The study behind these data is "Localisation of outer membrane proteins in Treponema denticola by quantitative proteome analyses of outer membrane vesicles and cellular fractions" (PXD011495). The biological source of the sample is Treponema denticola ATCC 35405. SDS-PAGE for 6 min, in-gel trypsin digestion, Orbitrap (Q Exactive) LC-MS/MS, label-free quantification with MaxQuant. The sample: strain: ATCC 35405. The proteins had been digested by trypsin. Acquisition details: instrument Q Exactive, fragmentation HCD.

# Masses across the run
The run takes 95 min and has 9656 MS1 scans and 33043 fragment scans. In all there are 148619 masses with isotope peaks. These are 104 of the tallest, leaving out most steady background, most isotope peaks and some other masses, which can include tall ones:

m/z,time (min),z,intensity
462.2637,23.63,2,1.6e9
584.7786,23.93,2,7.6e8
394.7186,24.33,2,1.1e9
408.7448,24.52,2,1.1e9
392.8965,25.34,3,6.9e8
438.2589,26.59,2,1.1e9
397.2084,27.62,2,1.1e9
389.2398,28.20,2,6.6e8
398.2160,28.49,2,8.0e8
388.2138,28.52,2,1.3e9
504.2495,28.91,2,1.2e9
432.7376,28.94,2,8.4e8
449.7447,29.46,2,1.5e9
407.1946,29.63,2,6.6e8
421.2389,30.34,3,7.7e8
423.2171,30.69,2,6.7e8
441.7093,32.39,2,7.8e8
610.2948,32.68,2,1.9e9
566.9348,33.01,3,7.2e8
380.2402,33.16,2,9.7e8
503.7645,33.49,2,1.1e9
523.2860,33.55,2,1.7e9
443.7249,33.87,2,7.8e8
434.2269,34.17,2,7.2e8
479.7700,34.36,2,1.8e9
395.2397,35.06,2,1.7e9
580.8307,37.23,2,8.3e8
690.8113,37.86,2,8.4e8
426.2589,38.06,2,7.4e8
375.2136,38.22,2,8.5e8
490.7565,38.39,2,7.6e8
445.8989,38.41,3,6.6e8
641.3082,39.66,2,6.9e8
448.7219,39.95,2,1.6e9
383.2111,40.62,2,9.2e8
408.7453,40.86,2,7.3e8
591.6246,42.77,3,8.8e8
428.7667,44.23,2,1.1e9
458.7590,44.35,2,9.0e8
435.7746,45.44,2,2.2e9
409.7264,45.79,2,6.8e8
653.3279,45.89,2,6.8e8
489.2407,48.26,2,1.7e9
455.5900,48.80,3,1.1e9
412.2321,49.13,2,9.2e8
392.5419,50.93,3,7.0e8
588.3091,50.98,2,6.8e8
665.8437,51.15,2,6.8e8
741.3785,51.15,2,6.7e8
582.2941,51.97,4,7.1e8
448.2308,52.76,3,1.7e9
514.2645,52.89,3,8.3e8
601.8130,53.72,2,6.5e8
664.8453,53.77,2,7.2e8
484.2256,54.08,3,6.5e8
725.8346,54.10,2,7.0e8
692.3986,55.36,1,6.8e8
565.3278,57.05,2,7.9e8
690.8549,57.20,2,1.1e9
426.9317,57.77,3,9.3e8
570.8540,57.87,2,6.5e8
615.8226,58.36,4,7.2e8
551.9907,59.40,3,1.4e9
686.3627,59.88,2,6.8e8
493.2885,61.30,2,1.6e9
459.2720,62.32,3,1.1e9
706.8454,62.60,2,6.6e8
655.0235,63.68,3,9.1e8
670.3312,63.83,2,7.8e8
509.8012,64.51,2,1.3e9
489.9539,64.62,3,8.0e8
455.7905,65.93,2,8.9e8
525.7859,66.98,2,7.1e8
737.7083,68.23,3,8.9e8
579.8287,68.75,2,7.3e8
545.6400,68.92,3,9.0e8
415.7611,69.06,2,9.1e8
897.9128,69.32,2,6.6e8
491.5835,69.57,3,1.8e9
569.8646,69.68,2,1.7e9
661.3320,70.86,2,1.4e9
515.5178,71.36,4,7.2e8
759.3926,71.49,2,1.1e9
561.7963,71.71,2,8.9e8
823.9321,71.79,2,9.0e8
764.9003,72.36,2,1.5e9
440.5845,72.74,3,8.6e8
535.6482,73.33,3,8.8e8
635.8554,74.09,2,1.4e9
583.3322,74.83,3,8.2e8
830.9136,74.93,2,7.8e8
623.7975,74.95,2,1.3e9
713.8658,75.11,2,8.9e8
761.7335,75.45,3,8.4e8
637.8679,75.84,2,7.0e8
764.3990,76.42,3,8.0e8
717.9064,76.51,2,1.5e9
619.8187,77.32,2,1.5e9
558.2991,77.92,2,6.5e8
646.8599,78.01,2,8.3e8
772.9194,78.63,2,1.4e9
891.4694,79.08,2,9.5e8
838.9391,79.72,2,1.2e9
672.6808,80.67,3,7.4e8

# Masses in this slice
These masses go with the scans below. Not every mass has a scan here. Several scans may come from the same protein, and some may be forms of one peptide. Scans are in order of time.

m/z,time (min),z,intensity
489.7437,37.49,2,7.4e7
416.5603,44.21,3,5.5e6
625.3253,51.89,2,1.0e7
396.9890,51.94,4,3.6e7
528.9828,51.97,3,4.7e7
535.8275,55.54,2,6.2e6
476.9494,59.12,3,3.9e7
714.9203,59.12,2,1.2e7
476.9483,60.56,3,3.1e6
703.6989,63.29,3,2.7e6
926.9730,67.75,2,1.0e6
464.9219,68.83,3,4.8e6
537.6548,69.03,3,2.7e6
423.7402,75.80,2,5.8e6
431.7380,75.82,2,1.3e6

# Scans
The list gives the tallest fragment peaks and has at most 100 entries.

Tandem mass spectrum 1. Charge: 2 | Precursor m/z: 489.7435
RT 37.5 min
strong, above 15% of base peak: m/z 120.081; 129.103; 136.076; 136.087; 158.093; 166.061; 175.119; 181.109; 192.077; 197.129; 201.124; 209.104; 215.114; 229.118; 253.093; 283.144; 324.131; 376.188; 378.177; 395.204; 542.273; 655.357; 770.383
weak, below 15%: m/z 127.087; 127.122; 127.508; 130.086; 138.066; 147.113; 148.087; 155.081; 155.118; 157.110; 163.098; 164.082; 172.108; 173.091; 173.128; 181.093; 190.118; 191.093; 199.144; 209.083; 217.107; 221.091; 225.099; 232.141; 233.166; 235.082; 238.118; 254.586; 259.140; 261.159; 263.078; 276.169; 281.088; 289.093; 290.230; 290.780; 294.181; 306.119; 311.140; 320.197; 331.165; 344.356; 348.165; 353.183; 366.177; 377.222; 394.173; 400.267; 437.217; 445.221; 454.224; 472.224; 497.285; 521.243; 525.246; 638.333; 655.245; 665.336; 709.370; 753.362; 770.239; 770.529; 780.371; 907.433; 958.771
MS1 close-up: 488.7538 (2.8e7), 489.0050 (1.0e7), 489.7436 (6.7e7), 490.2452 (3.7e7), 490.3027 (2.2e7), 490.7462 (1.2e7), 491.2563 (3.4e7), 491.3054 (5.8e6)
Assigned peaks:
175.119 → y1+
232.141 → y2+
395.204 → y3+
542.273 → y4+
655.357 → y5+
770.383 → y6+
454.224 → y7++
209.104 → b2+
324.131 → b3+
437.217 → b4+
157.110 → y1-H2O+
158.093 → y1-NH3+
215.114 → y2-NH3+
378.177 → y3-NH3+
525.246 → y4-NH3+
638.333 → y5-NH3+
753.362 → y6-NH3+
445.221 → y7-H2O++
191.093 → b2-H2O+
306.119 → b3-H2O+
181.109 → a2+
201.124 → int(DL-CO)
221.091 → int(YG)
225.099 → int(HD-CO)
229.118 → int(DL)
233.166 → int(LF-CO)
253.093 → int(HD)
261.159 → int(LF)
283.144 → int(FY-CO)
311.140 → int(FY)
366.177 → int(HDL)
376.188 → int(DLF)
120.081 → F immonium
136.076 → Y immonium
Assignment: AHDLFYGR [99%]
Source protein: Large ribosomal subunit protein uL4 (rplD, P61070)

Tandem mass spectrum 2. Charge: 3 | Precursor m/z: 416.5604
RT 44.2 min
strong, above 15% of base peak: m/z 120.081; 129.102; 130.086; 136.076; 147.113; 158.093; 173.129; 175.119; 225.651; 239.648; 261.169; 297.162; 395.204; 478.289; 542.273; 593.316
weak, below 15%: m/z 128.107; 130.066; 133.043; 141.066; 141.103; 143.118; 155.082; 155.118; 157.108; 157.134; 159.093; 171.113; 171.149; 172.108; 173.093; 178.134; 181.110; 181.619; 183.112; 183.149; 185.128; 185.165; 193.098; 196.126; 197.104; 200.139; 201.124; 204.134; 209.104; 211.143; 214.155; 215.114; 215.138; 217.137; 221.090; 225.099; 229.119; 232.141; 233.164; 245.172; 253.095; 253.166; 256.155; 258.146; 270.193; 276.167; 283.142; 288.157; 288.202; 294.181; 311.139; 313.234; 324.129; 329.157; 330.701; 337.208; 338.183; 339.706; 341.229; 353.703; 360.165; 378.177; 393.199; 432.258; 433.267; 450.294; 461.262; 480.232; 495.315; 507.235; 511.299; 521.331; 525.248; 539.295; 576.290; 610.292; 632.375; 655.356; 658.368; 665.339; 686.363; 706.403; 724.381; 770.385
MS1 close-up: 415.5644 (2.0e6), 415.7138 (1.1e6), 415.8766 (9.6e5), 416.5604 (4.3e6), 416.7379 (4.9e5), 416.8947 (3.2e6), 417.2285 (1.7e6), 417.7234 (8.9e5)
Compared with scan 1, this peptide measures about 269.19 Da heavier. Recurring here: scan 1's y1+, y2+, y3+, y4+, y5+ and y6+. Moved by the same mass: scan 1's b2+ to 478.289 (b4+ here), b3+ to 593.316 (b5+ here), b4+ to 706.403 (b6+ here).
Assigned peaks:
175.119 → y1+
232.141 → y2+
395.204 → y3+
542.273 → y4+
655.356 → y5+
770.385 → y6+
270.193 → b2+
341.229 → b3+
478.289 → b4+
239.648 → b4++
593.316 → b5+
297.162 → b5++
706.403 → b6+
353.703 → b6++
157.108 → y1-H2O+
158.093 → y1-NH3+
215.114 → y2-NH3+
378.177 → y3-NH3+
525.248 → y4-NH3+
253.166 → b2-NH3+
461.262 → b4-NH3+
576.290 → b5-NH3+
288.157 → b5-H2O++
313.234 → a3+
450.294 → a4+
181.110 → int(AH-CO)
193.098 → int(YG-CO)
201.124 → int(DL-CO)
209.104 → int(AH)
221.090 → int(YG)
225.099 → int(HD-CO)
229.119 → int(DL)
253.095 → int(HD)
283.142 → int(FY-CO)
311.139 → int(FY)
324.129 → int(AHD)
480.232 → int(RAHD)
120.081 → F immonium
136.076 → Y immonium
Assignment: LRAHDLFYGR [99%]
Source protein: Large ribosomal subunit protein uL4 (rplD, P61070)

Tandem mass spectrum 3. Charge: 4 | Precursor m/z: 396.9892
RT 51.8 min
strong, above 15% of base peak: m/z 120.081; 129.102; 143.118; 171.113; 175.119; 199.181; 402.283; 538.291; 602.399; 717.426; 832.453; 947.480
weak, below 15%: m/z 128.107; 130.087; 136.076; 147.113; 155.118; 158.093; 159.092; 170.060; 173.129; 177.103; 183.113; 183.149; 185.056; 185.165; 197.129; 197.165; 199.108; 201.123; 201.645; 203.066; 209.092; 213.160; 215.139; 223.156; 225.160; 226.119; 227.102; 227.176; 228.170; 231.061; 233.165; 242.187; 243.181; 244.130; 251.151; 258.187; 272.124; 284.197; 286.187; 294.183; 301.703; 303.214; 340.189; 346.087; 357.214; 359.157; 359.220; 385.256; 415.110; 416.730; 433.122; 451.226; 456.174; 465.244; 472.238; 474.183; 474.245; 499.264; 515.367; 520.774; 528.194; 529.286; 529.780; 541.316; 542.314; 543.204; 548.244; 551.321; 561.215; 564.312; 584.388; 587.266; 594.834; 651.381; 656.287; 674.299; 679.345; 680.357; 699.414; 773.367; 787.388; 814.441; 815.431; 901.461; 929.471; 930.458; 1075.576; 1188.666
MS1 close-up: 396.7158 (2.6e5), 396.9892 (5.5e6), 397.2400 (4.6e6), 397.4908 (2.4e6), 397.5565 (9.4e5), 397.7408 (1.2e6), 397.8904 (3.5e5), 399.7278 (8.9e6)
Assigned peaks:
175.119 → y1+
303.214 → y2+
402.283 → y3+
201.645 → y3++
515.367 → y4+
258.187 → y4++
602.399 → y5+
301.703 → y5++
717.426 → y6+
359.220 → y6++
832.453 → y7+
416.730 → y7++
947.480 → y8+
474.245 → y8++
1075.576 → y9+
538.291 → y9++
1188.666 → y10+
594.834 → y10++
651.381 → y11++
171.113 → b2+
284.197 → b3+
158.093 → y1-NH3+
286.187 → y2-NH3+
385.256 → y3-NH3+
584.388 → y5-H2O+
699.414 → y6-H2O+
814.441 → y7-H2O+
815.431 → y7-NH3+
929.471 → y8-H2O+
930.458 → y8-NH3+
529.286 → y9-H2O++
529.780 → y9-NH3++
143.118 → a2+
173.129 → int(SL-CO)
183.113 → int(SL-H2O)
185.056 → int(DS-H2O)
185.165 → int(VI-CO)
199.181 → int(II-CO)
201.123 → int(SL)
203.066 → int(DS)
213.160 → int(VI)
227.176 → int(II)
228.170 → int(VK)
231.061 → int(DD)
242.187 → int(LK)
244.130 → int(KD)
346.087 → int(DDD)
357.214 → int(LKD)
359.157 → int(KDD)
433.122 → int(DDDS)
472.238 → int(LKDD)
474.183 → int(KDDD)
Assignment: AVIILKDDDSLVKR [99%]
Source protein: Large ribosomal subunit protein uL4 (rplD, P61070)

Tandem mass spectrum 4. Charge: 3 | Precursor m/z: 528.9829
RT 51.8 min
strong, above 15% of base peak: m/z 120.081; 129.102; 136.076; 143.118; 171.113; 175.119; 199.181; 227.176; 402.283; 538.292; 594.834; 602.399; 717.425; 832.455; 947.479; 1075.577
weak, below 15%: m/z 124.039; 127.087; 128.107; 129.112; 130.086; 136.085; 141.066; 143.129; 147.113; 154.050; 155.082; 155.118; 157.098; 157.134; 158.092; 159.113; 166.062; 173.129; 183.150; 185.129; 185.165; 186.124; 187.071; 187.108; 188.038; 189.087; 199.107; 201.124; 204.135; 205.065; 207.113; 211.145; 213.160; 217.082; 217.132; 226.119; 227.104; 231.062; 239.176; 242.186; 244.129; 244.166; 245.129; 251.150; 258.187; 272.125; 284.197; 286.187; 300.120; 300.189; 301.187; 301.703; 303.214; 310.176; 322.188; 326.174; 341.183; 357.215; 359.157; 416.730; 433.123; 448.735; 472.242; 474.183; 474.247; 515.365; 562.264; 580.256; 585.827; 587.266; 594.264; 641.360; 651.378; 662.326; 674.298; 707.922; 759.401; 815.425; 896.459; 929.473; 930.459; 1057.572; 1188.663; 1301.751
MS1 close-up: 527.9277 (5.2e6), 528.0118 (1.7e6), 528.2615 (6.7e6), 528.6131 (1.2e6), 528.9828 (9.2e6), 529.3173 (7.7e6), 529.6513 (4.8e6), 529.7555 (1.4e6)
The same neutral mass as scan 3, in a different charge state and at about the same time. The peaks in common include scan 3's y7++, y8+, y8++, y9+, y9++, y10+, y10++ and y11++.
Assigned peaks:
175.119 → y1+
303.214 → y2+
402.283 → y3+
515.365 → y4+
258.187 → y4++
602.399 → y5+
301.703 → y5++
717.425 → y6+
832.455 → y7+
416.730 → y7++
947.479 → y8+
474.247 → y8++
1075.577 → y9+
538.292 → y9++
1188.663 → y10+
594.834 → y10++
1301.751 → y11+
651.378 → y11++
707.922 → y12++
171.113 → b2+
284.197 → b3+
158.092 → y1-NH3+
286.187 → y2-NH3+
815.425 → y7-NH3+
929.473 → y8-H2O+
930.459 → y8-NH3+
1057.572 → y9-H2O+
585.827 → y10-H2O++
143.118 → a2+
173.129 → int(SL-CO)
185.165 → int(VI-CO)
199.181 → int(II-CO)
201.124 → int(SL)
213.160 → int(VI)
227.176 → int(II)
231.062 → int(DD)
242.186 → int(LK)
244.129 → int(KD)
300.189 → int(SLV)
357.215 → int(LKD)
359.157 → int(KDD)
433.123 → int(DDDS)
472.242 → int(LKDD)
474.183 → int(KDDD)
129.112 → R immonium
Assignment: AVIILKDDDSLVKR [99%]
Source protein: Large ribosomal subunit protein uL4 (rplD, P61070)

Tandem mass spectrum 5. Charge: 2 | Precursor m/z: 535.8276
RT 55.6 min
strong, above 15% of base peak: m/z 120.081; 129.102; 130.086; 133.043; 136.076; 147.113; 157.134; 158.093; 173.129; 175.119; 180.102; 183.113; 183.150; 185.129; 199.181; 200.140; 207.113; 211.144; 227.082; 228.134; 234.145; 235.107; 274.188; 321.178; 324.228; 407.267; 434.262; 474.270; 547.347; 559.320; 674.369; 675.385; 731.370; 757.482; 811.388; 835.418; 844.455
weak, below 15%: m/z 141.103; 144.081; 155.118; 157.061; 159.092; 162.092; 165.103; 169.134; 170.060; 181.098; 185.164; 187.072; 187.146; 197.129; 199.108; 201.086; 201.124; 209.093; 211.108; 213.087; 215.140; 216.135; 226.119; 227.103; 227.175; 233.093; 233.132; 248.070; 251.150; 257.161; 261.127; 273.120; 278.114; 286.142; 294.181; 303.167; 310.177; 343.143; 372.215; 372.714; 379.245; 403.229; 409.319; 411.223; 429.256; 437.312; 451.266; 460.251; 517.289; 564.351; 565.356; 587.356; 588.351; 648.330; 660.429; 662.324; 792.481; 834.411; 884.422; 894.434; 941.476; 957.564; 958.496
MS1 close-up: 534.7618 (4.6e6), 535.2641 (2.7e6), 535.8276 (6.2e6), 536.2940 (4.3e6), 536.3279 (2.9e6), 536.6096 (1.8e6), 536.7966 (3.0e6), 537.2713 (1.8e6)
Assigned peaks:
147.113 → y1+
234.145 → y2+
321.178 → y3+
434.262 → y4+
547.347 → y5+
660.429 → y6+
757.482 → y7+
379.245 → y7++
957.564 → y9+
185.129 → b2+
411.223 → b4+
129.102 → y1-H2O+
130.086 → y1-NH3+
216.135 → y2-H2O+
303.167 → y3-H2O+
157.134 → a2+
324.228 → int(PII)
437.312 → int(PIII)
Assignment: IAEPIIISSK [99%]
Source protein: tRNA modification GTPase MnmE (mnmE, Q73KN7)

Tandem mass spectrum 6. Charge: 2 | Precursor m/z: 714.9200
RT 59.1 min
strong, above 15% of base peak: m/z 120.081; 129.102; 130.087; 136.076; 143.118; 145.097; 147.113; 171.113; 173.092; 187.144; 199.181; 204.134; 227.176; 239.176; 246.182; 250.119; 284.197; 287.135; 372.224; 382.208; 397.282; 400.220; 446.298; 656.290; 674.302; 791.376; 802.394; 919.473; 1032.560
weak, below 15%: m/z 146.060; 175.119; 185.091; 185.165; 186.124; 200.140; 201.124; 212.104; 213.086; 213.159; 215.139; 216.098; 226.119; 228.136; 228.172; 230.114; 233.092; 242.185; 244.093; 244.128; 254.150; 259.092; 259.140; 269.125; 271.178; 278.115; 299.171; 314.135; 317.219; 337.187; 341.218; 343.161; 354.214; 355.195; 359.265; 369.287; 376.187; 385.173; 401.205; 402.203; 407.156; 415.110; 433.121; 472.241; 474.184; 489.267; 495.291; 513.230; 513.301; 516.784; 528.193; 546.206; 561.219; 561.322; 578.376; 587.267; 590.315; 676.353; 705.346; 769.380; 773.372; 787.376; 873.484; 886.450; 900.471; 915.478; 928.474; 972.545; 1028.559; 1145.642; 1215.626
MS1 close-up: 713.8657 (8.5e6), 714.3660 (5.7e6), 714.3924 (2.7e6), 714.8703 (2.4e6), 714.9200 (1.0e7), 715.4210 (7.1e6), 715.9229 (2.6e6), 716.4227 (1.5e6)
Against scan 4, the neutral mass is about 156.10 Da lighter. Recurring here: scan 4's b2+ and b3+. Moved by the same mass: that scan's y2+ to 147.113 (y1+ here), y3+ to 246.182 (y2+ here), y4+ to 359.265 (y3+ here), y5+ to 446.298 (y4+ here), y6+ to 561.322 (y5+ here).
Assigned peaks:
147.113 → y1+
246.182 → y2+
359.265 → y3+
446.298 → y4+
561.322 → y5+
676.353 → y6+
791.376 → y7+
919.473 → y8+
1032.560 → y9+
516.784 → y9++
1145.642 → y10+
171.113 → b2+
284.197 → b3+
397.282 → b4+
129.102 → y1-H2O+
130.087 → y1-NH3+
228.172 → y2-H2O+
773.372 → y7-H2O+
143.118 → a2+
369.287 → a4+
433.121 → int(DDDS)
472.241 → int(LKDD)
474.184 → int(KDDD)
Assignment: AVIILKDDDSLVK [99%]
Source protein: Large ribosomal subunit protein uL4 (rplD, P61070)

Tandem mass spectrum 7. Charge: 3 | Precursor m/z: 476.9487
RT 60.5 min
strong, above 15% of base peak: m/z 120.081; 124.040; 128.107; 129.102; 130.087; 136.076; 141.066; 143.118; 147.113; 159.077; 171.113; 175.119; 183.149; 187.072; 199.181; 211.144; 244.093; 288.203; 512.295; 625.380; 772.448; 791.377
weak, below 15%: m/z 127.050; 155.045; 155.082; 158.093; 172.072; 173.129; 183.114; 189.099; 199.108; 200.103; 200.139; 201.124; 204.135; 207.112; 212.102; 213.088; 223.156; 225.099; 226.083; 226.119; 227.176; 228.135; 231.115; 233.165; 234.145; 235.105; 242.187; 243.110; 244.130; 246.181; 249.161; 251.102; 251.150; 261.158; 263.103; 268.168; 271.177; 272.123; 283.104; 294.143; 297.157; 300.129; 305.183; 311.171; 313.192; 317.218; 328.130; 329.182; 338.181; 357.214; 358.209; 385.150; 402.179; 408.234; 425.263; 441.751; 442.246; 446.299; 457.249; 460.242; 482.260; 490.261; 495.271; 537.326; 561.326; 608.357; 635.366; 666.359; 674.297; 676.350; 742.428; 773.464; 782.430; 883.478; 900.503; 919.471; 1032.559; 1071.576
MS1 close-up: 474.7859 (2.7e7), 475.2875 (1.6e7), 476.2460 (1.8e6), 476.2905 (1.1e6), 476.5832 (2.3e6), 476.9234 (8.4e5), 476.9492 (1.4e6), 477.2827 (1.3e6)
The same neutral mass as scan 6, at another charge. Recurring here: that scan's y1+, y2+, y4+, y5+, y6+, y7+, y8+ and y9+.
Assigned peaks:
147.113 → y1+
246.181 → y2+
446.299 → y4+
561.326 → y5+
676.350 → y6+
791.377 → y7+
919.471 → y8+
460.242 → y8++
1032.559 → y9+
171.113 → b2+
129.102 → y1-H2O+
130.087 → y1-NH3+
143.118 → a2+
Assignment: AVIILKDDDSLVK [99%]
Source protein: Large ribosomal subunit protein uL4 (rplD, P61070)

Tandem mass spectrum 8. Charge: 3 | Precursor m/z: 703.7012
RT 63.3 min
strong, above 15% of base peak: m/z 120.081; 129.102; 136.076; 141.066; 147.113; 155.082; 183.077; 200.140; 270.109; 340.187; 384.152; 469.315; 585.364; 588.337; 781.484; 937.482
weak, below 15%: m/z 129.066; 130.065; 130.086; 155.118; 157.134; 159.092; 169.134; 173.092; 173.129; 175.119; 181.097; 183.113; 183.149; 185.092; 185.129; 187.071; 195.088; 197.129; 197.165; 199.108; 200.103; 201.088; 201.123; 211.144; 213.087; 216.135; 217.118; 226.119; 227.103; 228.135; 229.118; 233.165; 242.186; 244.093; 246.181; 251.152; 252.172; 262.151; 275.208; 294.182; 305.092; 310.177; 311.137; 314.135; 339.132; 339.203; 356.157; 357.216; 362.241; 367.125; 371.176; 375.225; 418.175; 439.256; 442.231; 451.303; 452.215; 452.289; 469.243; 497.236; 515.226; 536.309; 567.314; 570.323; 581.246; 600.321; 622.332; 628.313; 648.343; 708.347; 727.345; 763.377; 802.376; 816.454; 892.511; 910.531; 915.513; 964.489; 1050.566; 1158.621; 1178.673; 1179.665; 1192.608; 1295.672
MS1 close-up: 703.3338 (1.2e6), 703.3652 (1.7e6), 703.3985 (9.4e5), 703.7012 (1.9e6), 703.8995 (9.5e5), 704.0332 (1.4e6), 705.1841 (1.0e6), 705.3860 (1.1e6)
Assigned peaks:
147.113 → y1+
275.208 → y2+
362.241 → y3+
588.337 → y5+
816.454 → y7+
915.513 → y8+
1158.621 → y10+
1295.672 → y11+
648.343 → y11++
201.088 → b2+
129.102 → y1-H2O+
130.086 → y1-NH3+
570.323 → y5-H2O+
183.077 → b2-H2O+
311.137 → b3-H2O+
173.092 → a2+
159.092 → W immonium
Assignment: EAQGNSILHGWVLDPESKK via the M+1 peak [98%]
Source protein: tRNA modification GTPase MnmE (mnmE, Q73KN7)

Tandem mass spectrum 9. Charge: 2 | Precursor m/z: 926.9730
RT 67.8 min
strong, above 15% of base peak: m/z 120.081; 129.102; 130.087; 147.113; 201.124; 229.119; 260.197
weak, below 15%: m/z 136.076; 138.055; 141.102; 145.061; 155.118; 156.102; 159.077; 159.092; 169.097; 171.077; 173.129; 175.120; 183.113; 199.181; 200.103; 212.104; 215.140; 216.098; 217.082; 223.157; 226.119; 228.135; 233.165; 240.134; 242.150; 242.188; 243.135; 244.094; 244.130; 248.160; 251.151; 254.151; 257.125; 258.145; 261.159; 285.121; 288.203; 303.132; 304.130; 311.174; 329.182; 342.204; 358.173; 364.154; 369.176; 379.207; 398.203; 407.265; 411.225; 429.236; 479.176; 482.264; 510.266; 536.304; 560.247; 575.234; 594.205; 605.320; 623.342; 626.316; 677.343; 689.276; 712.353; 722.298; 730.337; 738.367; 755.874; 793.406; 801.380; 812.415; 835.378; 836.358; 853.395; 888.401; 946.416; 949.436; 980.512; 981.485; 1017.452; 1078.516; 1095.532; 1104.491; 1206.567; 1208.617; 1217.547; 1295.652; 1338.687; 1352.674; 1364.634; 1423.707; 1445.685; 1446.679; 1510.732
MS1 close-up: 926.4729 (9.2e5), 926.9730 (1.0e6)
Assigned peaks:
147.113 → y1+
260.197 → y2+
407.265 → y3+
536.304 → y4+
623.342 → y5+
738.367 → y6+
853.395 → y7+
981.485 → y8+
1095.532 → y9+
1208.617 → y10+
1295.652 → y11+
1352.674 → y12+
1423.707 → y13+
712.353 → y13++
1510.732 → y14+
755.874 → y14++
812.415 → y15++
229.119 → b2+
342.204 → b3+
429.236 → b4+
1445.685 → b14+
129.102 → y1-H2O+
130.087 → y1-NH3+
242.188 → y2-H2O+
835.378 → y7-H2O+
1078.516 → y9-NH3+
411.225 → b4-H2O+
482.264 → b5-H2O+
626.316 → b7-H2O+
201.124 → a2+
145.061 → int(GS)
159.077 → int(SA)
216.098 → int(SAG)
217.082 → int(SE)
228.135 → int(LN)
233.165 → int(FI-CO)
240.134 → int(GSL-H2O)
244.130 → int(KD)
258.145 → int(GSL)
261.159 → int(FI)
303.132 → int(SAGS)
329.182 → int(LSAG)
358.173 → int(NKD)
479.176 → int(DSEF)
120.081 → F immonium
1446.679 → b14+ iso1
Assignment: DILSAGSLNKDDSEFIK via the M+1 peak [99%]
Source protein: tRNA modification GTPase MnmE (mnmE, Q73KN7)

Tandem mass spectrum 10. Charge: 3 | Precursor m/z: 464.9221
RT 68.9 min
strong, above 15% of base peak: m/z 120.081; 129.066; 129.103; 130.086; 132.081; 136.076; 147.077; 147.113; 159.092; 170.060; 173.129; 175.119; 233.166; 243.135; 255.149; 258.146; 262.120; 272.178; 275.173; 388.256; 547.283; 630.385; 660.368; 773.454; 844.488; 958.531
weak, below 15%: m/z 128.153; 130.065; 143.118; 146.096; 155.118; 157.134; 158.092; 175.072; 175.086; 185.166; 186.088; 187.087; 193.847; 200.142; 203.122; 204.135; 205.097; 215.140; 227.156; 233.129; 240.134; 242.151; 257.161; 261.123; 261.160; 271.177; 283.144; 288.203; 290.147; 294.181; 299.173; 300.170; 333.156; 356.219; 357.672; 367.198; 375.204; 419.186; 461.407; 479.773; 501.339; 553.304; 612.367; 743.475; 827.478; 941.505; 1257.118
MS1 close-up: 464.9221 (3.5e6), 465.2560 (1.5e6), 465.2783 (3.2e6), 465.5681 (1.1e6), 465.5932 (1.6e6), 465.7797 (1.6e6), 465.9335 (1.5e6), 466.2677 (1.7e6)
Assigned peaks:
175.119 → y1+
290.147 → y2+
419.186 → y3+
547.283 → y4+
660.368 → y5+
773.454 → y6+
844.488 → y7+
958.531 → y8+
479.773 → y8++
553.304 → y9++
175.072 → b2+
158.092 → y1-NH3+
941.505 → y8-NH3+
147.077 → a2+
299.173 → int(NAL)
333.156 → int(FNA)
375.204 → int(LFN)
120.081 → F immonium
Assignment: SSLFNALLKEDR [99%]
Source protein: tRNA modification GTPase MnmE (mnmE, Q73KN7)

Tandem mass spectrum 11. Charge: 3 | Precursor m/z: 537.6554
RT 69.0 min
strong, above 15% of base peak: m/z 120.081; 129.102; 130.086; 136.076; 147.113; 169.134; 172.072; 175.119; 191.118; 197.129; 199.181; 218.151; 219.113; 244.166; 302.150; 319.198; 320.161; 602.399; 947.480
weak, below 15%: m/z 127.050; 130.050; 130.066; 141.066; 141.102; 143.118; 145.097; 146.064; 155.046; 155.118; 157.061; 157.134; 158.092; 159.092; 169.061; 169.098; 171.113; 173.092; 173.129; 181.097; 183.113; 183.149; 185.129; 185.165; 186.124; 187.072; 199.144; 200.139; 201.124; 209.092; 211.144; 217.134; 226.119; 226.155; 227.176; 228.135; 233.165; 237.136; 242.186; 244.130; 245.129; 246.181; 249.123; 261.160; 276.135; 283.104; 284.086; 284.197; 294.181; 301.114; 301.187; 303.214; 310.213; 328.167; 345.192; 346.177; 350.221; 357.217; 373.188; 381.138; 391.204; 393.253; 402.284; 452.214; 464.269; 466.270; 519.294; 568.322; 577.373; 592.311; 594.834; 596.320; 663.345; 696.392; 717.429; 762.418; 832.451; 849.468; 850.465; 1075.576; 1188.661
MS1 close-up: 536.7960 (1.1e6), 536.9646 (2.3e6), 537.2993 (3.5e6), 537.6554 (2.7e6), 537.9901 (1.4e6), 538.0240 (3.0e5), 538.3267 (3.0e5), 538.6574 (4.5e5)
Against scan 3, this peptide measures about 26.02 Da heavier. The peaks in common include scan 3's y3+, y5+, y6+, y7+, y8+, y9+, y10+ and y10++. Shifted by that mass: that scan's b2+ to 197.129, b3+ to 310.213.
Assigned peaks:
175.119 → y1+
303.214 → y2+
402.284 → y3+
602.399 → y5+
717.429 → y6+
832.451 → y7+
947.480 → y8+
1075.576 → y9+
1188.661 → y10+
594.834 → y10++
197.129 → b2+
310.213 → b3+
158.092 → y1-NH3+
169.134 → a2+
Assignment: [Delta:H(2)C(2)]-AVIILKDDDSLVKR [70%]; anything else [30%]
Source protein: Large ribosomal subunit protein uL4 (rplD, P61070), if the peptide is right

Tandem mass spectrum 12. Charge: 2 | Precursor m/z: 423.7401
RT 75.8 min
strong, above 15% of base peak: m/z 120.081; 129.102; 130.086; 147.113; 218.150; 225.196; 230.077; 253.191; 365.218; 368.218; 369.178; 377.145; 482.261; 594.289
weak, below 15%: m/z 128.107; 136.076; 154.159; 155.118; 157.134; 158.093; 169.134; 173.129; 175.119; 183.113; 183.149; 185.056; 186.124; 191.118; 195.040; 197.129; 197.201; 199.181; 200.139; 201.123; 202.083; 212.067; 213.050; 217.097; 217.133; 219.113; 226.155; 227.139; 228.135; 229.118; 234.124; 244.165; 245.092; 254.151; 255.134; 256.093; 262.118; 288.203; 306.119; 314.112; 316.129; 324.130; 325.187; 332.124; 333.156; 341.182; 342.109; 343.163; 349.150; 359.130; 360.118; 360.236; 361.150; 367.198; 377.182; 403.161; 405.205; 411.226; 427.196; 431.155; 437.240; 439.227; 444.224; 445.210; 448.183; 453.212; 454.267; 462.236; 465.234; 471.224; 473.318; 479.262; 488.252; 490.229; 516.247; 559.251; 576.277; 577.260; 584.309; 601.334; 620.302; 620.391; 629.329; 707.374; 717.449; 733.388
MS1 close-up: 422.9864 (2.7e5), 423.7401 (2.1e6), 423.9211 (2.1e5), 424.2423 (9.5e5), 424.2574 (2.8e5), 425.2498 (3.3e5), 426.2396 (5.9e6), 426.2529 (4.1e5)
Assigned peaks:
147.113 → y1+
218.150 → y2+
365.218 → y3+
479.262 → y4+
594.289 → y5+
707.374 → y6+
253.191 → b2+
368.218 → b3+
482.261 → b4+
629.329 → b5+
129.102 → y1-H2O+
130.086 → y1-NH3+
200.139 → y2-H2O+
201.123 → y2-NH3+
462.236 → y4-NH3+
576.277 → y5-H2O+
577.260 → y5-NH3+
465.234 → b4-NH3+
225.196 → a2+
454.267 → a4+
601.334 → a5+
191.118 → int(FA-CO)
202.083 → int(DN-CO)
219.113 → int(FA)
229.118 → int(LD)
230.077 → int(DN)
234.124 → int(NF-CO)
262.118 → int(NF)
333.156 → int(NFA)
343.163 → int(LDN)
377.145 → int(DNF)
448.183 → int(DNFA)
490.229 → int(LDNF)
120.081 → F immonium
Assignment: [Delta:H(2)C(2)]-ILDNFAK [85%]; anything else [15%]
Source protein: Large ribosomal subunit protein uL4 (rplD, P61070)

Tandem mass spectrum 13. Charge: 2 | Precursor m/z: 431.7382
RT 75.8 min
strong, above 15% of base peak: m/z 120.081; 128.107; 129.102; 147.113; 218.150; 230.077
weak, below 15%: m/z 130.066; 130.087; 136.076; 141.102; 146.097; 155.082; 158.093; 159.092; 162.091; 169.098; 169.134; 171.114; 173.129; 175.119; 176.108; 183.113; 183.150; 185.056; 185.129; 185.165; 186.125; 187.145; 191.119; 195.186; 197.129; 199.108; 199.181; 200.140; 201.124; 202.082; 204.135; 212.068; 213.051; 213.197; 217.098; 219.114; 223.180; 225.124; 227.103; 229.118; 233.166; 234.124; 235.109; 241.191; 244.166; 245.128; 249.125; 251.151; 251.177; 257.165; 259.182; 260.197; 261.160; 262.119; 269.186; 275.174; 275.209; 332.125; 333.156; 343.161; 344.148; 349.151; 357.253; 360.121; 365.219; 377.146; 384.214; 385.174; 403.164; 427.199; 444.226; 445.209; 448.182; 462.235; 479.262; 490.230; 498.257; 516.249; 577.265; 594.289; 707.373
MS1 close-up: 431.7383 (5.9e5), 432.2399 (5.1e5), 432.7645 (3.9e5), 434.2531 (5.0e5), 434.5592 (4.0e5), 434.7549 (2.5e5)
Relative to scan 12, this peptide measures about 16.00 Da heavier. The peaks in common include that scan's y1+, y2+, y3+, y4+, y5+ and y6+. Shifted by that mass: scan 12's b2+ to 269.186, b3+ to 384.214, b4+ to 498.257.
Assigned peaks:
147.113 → y1+
218.150 → y2+
365.219 → y3+
479.262 → y4+
594.289 → y5+
707.373 → y6+
269.186 → b2+
384.214 → b3+
498.257 → b4+
129.102 → y1-H2O+
130.087 → y1-NH3+
200.140 → y2-H2O+
201.124 → y2-NH3+
462.235 → y4-NH3+
577.265 → y5-NH3+
251.177 → b2-H2O+
128.107 → a1+
241.191 → a2+
191.119 → int(FA-CO)
202.082 → int(DN-CO)
219.114 → int(FA)
229.118 → int(LD)
230.077 → int(DN)
234.124 → int(NF-CO)
262.119 → int(NF)
333.156 → int(NFA)
343.161 → int(LDN)
377.146 → int(DNF)
448.182 → int(DNFA)
490.230 → int(LDNF)
120.081 → F immonium
Assignment: [Acetyl]-ILDNFAK [90%]
Source protein: Large ribosomal subunit protein uL4 (rplD, P61070)

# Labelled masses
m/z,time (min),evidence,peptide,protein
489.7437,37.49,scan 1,AHDLFYGR,rplD
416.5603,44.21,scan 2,LRAHDLFYGR,rplD
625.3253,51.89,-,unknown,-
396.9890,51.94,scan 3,AVIILKDDDSLVKR,rplD
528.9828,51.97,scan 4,AVIILKDDDSLVKR,rplD
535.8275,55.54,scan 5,IAEPIIISSK,mnmE
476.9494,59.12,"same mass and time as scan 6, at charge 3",AVIILKDDDSLVK,rplD
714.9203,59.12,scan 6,AVIILKDDDSLVK,rplD
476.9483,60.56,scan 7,AVIILKDDDSLVK,rplD
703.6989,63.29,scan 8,EAQGNSILHGWVLDPESKK via the M+1 peak,mnmE
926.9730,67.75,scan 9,DILSAGSLNKDDSEFIK via the M+1 peak,mnmE
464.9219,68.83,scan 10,SSLFNALLKEDR,mnmE
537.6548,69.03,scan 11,[Delta:H(2)C(2)]-AVIILKDDDSLVKR (uncertain),"rplD, if the peptide is right"
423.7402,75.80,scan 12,[Delta:H(2)C(2)]-ILDNFAK,rplD
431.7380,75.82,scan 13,[Acetyl]-ILDNFAK,rplD

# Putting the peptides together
- Scans 1, 2, 3, 4, 6, 7, 12 and 13: 5 peptides of Large ribosomal subunit protein uL4 (rplD, P61070). These scans cover residues 141-147, 151-164 and 180-189 of its 211 residues. Scan 11 may belong here too.
- Scans 5, 8, 9 and 10: 4 peptides of tRNA modification GTPase MnmE (mnmE, Q73KN7). These scans cover residues 50-68, 239-250, 316-332 and 365-374 of its 472 residues.